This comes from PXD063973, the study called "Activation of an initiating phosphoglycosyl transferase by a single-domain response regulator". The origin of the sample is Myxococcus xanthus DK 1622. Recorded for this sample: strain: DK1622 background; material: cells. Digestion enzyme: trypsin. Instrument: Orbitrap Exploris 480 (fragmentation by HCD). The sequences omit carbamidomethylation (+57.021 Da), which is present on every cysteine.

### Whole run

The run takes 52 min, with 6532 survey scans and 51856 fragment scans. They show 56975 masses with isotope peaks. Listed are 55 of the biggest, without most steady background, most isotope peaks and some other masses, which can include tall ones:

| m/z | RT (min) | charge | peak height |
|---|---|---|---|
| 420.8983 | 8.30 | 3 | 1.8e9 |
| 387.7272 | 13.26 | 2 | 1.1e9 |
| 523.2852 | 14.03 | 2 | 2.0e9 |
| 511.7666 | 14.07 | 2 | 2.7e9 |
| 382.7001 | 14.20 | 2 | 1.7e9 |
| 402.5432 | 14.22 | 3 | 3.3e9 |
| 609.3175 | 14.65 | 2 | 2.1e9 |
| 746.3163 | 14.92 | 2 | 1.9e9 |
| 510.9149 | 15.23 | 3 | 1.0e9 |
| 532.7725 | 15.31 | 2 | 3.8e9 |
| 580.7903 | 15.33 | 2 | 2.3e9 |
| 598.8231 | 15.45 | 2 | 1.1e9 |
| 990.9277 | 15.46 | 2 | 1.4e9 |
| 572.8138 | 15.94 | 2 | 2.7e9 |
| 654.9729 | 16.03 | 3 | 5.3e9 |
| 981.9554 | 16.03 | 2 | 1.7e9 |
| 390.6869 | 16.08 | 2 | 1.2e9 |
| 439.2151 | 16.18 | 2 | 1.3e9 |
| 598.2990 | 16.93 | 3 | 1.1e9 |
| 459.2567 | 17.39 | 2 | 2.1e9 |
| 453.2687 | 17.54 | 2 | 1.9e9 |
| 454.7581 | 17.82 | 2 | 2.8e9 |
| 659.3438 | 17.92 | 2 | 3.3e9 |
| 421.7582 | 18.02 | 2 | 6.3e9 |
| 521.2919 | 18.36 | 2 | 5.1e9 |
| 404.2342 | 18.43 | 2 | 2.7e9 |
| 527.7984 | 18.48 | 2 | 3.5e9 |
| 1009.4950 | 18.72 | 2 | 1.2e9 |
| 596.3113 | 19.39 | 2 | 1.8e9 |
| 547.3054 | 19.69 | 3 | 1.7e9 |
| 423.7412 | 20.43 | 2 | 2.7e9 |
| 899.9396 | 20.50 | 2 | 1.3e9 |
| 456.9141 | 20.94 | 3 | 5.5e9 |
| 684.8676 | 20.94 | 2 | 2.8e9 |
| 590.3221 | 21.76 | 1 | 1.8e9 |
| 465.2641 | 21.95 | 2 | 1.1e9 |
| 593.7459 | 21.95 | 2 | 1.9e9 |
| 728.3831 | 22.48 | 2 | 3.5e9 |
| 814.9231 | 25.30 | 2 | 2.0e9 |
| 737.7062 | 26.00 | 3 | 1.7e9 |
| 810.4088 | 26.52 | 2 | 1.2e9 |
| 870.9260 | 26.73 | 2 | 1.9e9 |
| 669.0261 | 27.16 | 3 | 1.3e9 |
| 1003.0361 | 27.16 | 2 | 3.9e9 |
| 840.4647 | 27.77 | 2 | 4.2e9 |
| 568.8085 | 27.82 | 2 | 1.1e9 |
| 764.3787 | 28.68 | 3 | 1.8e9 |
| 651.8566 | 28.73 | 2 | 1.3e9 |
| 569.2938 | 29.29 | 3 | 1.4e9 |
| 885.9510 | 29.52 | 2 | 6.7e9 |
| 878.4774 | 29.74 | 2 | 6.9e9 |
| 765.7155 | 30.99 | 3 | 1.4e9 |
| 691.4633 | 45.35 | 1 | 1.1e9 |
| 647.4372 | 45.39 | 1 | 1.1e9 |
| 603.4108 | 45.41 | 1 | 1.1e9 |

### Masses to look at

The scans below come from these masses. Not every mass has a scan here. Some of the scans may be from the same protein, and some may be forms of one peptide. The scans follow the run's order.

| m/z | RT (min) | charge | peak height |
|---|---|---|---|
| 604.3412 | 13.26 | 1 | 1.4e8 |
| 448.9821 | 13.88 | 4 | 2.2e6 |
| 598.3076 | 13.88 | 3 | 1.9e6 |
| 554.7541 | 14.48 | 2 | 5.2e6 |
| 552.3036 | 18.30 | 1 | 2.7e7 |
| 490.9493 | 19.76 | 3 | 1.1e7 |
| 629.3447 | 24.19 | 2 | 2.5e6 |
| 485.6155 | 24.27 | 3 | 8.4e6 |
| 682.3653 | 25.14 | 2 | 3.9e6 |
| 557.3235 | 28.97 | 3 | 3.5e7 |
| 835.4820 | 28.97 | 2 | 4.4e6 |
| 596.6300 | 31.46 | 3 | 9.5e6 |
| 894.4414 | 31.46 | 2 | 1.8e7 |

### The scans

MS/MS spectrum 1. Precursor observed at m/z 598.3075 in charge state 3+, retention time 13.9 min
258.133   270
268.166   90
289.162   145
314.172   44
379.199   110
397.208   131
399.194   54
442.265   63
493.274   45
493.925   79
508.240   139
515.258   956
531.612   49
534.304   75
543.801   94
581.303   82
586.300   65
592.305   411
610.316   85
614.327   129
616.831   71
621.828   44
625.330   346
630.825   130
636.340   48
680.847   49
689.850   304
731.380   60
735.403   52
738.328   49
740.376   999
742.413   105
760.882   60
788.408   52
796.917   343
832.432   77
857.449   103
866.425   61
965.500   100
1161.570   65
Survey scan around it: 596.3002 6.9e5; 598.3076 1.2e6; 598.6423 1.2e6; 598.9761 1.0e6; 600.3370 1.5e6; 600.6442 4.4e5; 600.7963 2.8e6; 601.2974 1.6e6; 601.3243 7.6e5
Peaks accounted for: 289.162: y2 +NR, 515.258: y4 +PE, 258.133: y4²⁺, 614.327: y5 +V, 742.413: y6 +K, 857.449: y7 +D, 493.274: y8²⁺ +K, 543.801: y9²⁺ +T, 625.330: y10²⁺ +Y, 689.850: y11²⁺ +E, 740.376: y12²⁺ +T, 796.917: y13²⁺ +I, 531.612: y13³⁺, 832.432: y14²⁺ +A, 314.172: b3 +EAI, 680.847: y11-H2O²⁺, 731.380: y12-H2O²⁺, 788.408: y13-NH3²⁺, 397.208: b4-H2O, 1161.570: b10-H2O, 630.825: b11-H2O²⁺, 592.305: prec-H2O³⁺, 508.240: int YTKD
Proposed peptide: EAITEYTKDKVPENR
Estimated confidence: 0.99
From: Protein translocase subunit SecD (secD, Q1D3B6)

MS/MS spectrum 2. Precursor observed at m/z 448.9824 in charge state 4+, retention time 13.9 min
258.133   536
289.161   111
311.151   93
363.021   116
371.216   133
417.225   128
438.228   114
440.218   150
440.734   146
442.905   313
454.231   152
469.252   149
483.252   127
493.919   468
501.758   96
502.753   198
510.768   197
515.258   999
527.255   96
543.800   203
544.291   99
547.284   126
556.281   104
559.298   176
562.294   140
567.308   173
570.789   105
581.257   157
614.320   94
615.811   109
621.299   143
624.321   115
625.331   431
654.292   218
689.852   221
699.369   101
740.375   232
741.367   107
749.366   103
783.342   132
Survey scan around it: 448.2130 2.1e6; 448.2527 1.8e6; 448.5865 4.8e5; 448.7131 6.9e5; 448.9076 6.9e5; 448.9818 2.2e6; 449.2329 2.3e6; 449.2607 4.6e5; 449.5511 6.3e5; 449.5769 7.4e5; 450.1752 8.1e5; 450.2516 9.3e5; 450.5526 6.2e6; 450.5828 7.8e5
Same neutral mass as scan 1, at another charge and at about the same time. The peaks in common include that scan's y2, y4, y4²⁺, y5, y9²⁺, y10²⁺, y11²⁺ and y12²⁺.
Peaks accounted for: 289.161: y2 +NR, 515.258: y4 +PE, 258.133: y4²⁺, 614.320: y5 +V, 543.800: y9²⁺, 625.331: y10²⁺ +Y, 417.225: y10³⁺, 689.852: y11²⁺ +E, 740.375: y12²⁺ +T, 493.919: y12³⁺
Proposed peptide: EAITEYTKDKVPENR
Estimated confidence: 0.99
From: Protein translocase subunit SecD (secD, Q1D3B6)

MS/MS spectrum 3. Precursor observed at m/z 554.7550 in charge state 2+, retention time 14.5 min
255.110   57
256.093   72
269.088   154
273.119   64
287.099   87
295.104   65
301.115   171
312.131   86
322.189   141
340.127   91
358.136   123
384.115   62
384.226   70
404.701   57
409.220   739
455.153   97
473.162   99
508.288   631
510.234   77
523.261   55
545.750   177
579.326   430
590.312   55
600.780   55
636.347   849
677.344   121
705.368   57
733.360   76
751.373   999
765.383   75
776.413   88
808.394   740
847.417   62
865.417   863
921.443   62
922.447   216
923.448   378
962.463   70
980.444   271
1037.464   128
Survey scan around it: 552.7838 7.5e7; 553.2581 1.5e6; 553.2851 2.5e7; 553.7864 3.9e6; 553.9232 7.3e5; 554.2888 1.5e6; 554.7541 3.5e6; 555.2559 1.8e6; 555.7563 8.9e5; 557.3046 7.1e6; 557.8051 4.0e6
Peaks accounted for: 322.189: y2 +FR, 409.220: y3 +S, 508.288: y4 +V, 579.326: y5 +A, 636.347: y6 +G, 751.373: y7 +N(deam), 808.394: y8 +G, 404.701: y8²⁺, 865.417: y9 +G, 980.444: y10 +D, 1037.464: y11 +G, 301.115: b4, 358.136: b5 +G, 473.162: b6 +N(deam), 733.360: y7-H2O, 510.234: y11-H2O²⁺, 340.127: b5-H2O, 455.153: b6-H2O, 273.119: a4, 545.750: prec-H2O²⁺, 287.099: int GDGG
Proposed peptide: AGDGGN(deam)GAVSFR
Estimated confidence: 0.99
From: GTPase Obg (obg, Q1DC95)

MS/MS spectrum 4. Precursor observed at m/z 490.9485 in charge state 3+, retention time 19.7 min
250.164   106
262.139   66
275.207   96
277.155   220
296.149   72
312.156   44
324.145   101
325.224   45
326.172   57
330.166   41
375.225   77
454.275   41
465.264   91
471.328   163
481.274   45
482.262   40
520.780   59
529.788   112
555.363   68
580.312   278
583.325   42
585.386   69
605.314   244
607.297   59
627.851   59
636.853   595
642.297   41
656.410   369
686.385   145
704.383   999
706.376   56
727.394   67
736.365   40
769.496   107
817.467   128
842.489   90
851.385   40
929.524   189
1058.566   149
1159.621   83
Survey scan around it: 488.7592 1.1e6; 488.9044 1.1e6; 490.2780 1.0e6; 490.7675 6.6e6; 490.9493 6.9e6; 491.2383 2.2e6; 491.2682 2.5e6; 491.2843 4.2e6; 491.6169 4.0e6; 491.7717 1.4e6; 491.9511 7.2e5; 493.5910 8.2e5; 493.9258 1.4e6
Peaks accounted for: 275.207: y2 +KK, 471.328: y4 +PV, 656.410: y6 +AN, 769.496: y7 +I, 929.524: y8 +C, 465.264: y8²⁺, 1058.566: y9 +E, 529.788: y9²⁺, 1159.621: y10 +T, 580.312: y10²⁺, 636.853: y11²⁺ +L, 686.385: y12²⁺ +V, 520.780: y9-H2O²⁺, 627.851: y11-H2O²⁺, 325.224: int PVK
Proposed peptide: VVLTECIANPVKK
Estimated confidence: 0.99
From: Protein translocase subunit SecD (secD, Q1D3B6)
Apparently also in the isolation window: YIVTELDK, 2+, precursor 490.77. Ions: 262.139: y2, 277.155: b2, 375.225: y3, 605.314: y5, 704.383: y6, 817.467: y7

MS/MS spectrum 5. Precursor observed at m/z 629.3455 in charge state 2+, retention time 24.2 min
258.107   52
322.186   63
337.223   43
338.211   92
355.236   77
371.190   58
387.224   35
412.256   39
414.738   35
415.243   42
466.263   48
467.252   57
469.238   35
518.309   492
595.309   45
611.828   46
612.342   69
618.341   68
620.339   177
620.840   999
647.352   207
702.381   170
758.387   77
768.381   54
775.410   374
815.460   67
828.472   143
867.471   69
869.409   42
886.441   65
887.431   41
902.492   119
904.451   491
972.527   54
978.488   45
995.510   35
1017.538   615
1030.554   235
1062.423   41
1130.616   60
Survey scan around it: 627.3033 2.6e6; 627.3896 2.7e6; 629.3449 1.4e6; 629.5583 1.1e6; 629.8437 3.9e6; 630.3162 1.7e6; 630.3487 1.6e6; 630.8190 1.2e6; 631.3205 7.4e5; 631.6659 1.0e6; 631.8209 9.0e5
Peaks accounted for: 702.381: y6, 815.460: y7 +L, 902.492: y8 +S, 1030.554: y10 +GA, 595.309: b7-H2O, 620.339: prec-H2O²⁺, 620.840: prec-NH3²⁺
Proposed peptide: QVGASLGDELIR
Estimated confidence: 0.90
From: Protein translocase subunit SecD (secD, Q1D3B6)

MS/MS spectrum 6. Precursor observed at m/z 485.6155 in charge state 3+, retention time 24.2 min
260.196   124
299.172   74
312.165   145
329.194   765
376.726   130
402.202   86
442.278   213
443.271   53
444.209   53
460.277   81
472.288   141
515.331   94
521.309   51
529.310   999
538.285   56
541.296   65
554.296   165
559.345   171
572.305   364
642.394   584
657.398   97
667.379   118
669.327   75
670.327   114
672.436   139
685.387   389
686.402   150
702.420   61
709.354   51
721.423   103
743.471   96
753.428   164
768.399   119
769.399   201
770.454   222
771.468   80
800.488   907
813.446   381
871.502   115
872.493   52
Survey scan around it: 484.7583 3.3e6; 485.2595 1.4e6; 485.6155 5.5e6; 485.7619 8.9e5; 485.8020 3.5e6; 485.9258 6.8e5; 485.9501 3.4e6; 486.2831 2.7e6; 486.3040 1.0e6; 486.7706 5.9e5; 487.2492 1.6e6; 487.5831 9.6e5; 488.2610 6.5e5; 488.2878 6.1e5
Peaks accounted for: 329.194: y3 +PGR, 442.278: y4 +L, 529.310: y5 +S, 642.394: y6 +I, 770.454: y7 +Q, 572.305: b6, 685.387: b7 +I, 813.446: b8 +Q, 312.165: y3-NH3, 753.428: y7-NH3, 376.726: y7-H2O²⁺, 554.296: b6-H2O, 667.379: b7-H2O, 657.398: a7, 444.209: int DSIQ
Proposed peptide: KLGADSIQISLPGR
Estimated confidence: 0.90
From: Protein translocase subunit SecD (secD, Q1D3B6)
Apparently also in the isolation window: AVGAIVAELK, 2+, precursor 485.80. Ions: 260.196: y2, 299.172: b4, 460.277: y4, 559.345: y5, 743.471: y7, 800.488: y8

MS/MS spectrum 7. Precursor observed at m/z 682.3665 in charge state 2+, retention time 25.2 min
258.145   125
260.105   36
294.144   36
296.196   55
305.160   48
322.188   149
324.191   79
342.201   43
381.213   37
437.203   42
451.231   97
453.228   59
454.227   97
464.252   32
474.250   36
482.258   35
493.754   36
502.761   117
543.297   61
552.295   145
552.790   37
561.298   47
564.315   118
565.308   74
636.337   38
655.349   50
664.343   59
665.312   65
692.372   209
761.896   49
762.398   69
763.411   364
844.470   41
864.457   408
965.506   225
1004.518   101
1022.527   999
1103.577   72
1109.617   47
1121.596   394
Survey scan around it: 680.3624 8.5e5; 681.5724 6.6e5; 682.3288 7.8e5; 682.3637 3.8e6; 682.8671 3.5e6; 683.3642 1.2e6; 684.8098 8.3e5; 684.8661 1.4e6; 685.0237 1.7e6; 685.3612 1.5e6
Peaks accounted for: 322.188: y2 +FR, 451.231: y3 +E, 564.315: y4 +L, 692.372: y5 +Q, 763.411: y6 +A, 864.457: y7 +T, 965.506: y8 +T, 1022.527: y9 +G, 1121.596: y10 +V, 561.298: y10²⁺, 342.201: b3 +ELV, 305.160: y2-NH3, 474.250: y8-H2O²⁺, 1004.518: y9-H2O, 502.761: y9-H2O²⁺, 1103.577: y10-H2O, 552.295: y10-H2O²⁺, 552.790: y10-NH3²⁺, 324.191: b3-H2O, 381.213: b4-H2O, 482.258: b5-H2O, 258.145: int VGT
Proposed peptide: ELVGTTAQLEFR
Estimated confidence: 0.99
From: Protein translocase subunit SecD (secD, Q1D3B6)

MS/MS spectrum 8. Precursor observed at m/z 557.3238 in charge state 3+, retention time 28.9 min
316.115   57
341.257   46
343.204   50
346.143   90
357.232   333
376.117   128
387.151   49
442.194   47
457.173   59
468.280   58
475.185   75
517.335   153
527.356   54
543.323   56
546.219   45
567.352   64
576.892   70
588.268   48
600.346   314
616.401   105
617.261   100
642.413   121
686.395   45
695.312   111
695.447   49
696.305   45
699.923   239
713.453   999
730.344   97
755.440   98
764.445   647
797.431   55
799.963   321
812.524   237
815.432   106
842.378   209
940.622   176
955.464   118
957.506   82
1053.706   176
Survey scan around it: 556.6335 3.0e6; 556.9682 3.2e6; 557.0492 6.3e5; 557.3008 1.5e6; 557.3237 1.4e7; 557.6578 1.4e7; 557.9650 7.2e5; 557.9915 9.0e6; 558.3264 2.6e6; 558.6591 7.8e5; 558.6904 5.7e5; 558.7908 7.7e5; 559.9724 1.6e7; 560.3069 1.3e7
Peaks accounted for: 517.335: y5, 616.401: y6 +V, 713.453: y7 +P, 357.232: y7²⁺, 812.524: y8 +V, 940.622: y9 +K, 1053.706: y10 +L, 527.356: y10²⁺, 576.892: y11²⁺ +V, 642.413: y12²⁺ +M, 699.923: y13²⁺ +D, 764.445: y14²⁺ +E, 799.963: y15²⁺ +A, 387.151: b4, 617.261: b6 +MV, 730.344: b7 +L, 957.506: b9 +KV, 341.257: y3-H2O, 695.447: y7-H2O, 755.440: y14-H2O²⁺, 316.115: int AED, 346.143: int DMV, 376.117: int EDM, 468.280: int PVGTL, 475.185: int EDMV, 567.352: int PVGTLV
Proposed peptide: AAEDMVLKVPVGTLVK
Estimated confidence: 0.99
From: GTPase Obg (obg, Q1DC95)

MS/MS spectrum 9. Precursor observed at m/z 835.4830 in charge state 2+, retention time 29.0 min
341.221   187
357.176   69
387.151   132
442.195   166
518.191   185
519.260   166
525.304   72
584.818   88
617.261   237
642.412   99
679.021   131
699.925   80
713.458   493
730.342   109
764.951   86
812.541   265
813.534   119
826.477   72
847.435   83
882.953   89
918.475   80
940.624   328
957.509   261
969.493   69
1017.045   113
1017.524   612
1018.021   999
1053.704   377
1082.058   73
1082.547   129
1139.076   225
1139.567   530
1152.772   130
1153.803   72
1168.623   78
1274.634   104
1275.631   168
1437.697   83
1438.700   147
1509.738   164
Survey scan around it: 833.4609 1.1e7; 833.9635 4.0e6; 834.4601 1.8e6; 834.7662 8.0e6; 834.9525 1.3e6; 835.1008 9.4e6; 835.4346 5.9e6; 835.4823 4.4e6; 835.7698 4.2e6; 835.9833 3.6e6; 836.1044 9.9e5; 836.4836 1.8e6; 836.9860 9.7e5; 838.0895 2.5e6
The same neutral mass as scan 8, at another charge and at about the same time. Recurring here: that scan's b6, b7, b9, y7, y9, y10, y12²⁺ and y13²⁺.
Peaks accounted for: 713.458: y7, 940.624: y9 +KV, 1053.704: y10 +L, 1152.772: y11 +V, 642.412: y12²⁺ +M, 699.925: y13²⁺ +D, 387.151: b4, 518.191: b5 +M, 617.261: b6 +V, 730.342: b7 +L, 957.509: b9 +KV, 826.477: prec-H2O²⁺
Proposed peptide: AAEDMVLKVPVGTLVK
Estimated confidence: 0.90
From: GTPase Obg (obg, Q1DC95)

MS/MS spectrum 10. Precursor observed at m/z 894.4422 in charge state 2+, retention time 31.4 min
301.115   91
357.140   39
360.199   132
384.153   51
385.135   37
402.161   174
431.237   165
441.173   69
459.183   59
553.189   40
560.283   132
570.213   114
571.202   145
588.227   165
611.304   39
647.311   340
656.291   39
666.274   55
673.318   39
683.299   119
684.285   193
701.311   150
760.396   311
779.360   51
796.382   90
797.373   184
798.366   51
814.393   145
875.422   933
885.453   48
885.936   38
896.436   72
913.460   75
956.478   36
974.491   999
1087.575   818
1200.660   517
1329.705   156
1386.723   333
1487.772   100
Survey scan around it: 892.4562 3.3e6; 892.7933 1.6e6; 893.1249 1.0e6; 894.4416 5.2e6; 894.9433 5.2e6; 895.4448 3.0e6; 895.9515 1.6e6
Peaks accounted for: 360.199: y3 +GQR, 431.237: y4 +A, 560.283: y5 +E, 647.311: y6 +S, 760.396: y7 +L, 875.422: y8 +D, 974.491: y9 +V, 1087.575: y10 +L, 1200.660: y11 +L, 1329.705: y12 +E, 1386.723: y13 +G, 1487.772: y14 +T, 301.115: b3 +DAN, 402.161: b4 +T, 459.183: b5 +G, 588.227: b6 +E, 701.311: b7 +L, 814.393: b8 +L, 913.460: b9 +V, 956.478: y9-H2O, 384.153: b4-H2O, 385.135: b4-NH3, 441.173: b5-H2O, 570.213: b6-H2O, 571.202: b6-NH3, 683.299: b7-H2O, 684.285: b7-NH3, 796.382: b8-H2O, 797.373: b8-NH3, 896.436: b9-NH3, 673.318: a7, 885.936: prec-NH3²⁺
Proposed peptide: DANTGELLVDLSEAGQR
Estimated confidence: 0.99
From: GTPase Obg (obg, Q1DC95)

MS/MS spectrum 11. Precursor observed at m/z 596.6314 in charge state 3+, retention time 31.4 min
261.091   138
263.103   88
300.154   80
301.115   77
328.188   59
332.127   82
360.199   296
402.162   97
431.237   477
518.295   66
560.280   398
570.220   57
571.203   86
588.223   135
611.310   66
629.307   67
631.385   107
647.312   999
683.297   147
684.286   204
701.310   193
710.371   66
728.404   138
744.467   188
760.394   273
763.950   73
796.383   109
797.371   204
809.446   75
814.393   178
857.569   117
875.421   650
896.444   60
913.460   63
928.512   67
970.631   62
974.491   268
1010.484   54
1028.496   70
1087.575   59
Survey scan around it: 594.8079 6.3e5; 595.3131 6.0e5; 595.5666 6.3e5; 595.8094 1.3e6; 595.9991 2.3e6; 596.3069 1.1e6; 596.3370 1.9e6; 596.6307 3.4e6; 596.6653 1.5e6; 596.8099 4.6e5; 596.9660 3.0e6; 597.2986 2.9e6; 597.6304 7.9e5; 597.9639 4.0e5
The same neutral mass as scan 10, in a different charge state and at about the same time. Shared peaks include scan 10's y3, y4, y5, y6, y7, y8, y9 and y10.
Peaks accounted for: 360.199: y3 +GQR, 431.237: y4 +A, 560.280: y5 +E, 647.312: y6 +S, 760.394: y7 +L, 875.421: y8 +D, 974.491: y9 +V, 1087.575: y10 +L, 301.115: b3 +DAN, 402.162: b4 +T, 588.223: b6 +GE, 701.310: b7 +L, 814.393: b8 +L, 913.460: b9 +V, 1028.496: b10 +D, 629.307: y6-H2O, 570.220: b6-H2O, 571.203: b6-NH3, 683.297: b7-H2O, 684.286: b7-NH3, 796.383: b8-H2O, 797.371: b8-NH3, 896.444: b9-NH3, 1010.484: b10-H2O, 300.154: int GEL, 328.188: int LVD
Proposed peptide: DANTGELLVDLSEAGQR
Estimated confidence: 0.99
From: GTPase Obg (obg, Q1DC95)
Apparently also in the isolation window: MEAALNDALILINEKK, 3+, precursor 596.00. Ions: 261.091: b2, 332.127: b3, 518.295: y4, 744.467: y6, 970.631: y8

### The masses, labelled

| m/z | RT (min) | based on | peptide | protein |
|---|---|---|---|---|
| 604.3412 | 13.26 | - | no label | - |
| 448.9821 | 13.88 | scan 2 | EAITEYTKDKVPENR | secD |
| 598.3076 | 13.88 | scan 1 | EAITEYTKDKVPENR | secD |
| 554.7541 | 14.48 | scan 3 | AGDGGN(deam)GAVSFR | obg |
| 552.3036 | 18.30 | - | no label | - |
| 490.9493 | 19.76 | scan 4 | VVLTECIANPVKK | secD |
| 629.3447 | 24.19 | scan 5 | QVGASLGDELIR | secD |
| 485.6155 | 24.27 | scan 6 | KLGADSIQISLPGR | secD |
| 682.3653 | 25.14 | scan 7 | ELVGTTAQLEFR | secD |
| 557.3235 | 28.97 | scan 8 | AAEDMVLKVPVGTLVK | obg |
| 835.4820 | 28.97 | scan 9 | AAEDMVLKVPVGTLVK | obg |
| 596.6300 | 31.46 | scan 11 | DANTGELLVDLSEAGQR | obg |
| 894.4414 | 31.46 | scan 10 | DANTGELLVDLSEAGQR | obg |

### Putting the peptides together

- Scans 1, 2, 4, 5, 6 and 7: 5 peptides of Protein translocase subunit SecD (secD, Q1D3B6). These scans cover residues 189-202, 210-221, 263-290 and 416-427 of its 590 residues.
- Scans 3, 8, 9, 10 and 11: 3 peptides of GTPase Obg (obg, Q1DC95). These scans cover residues 13-24 and 82-114 of its 485 residues.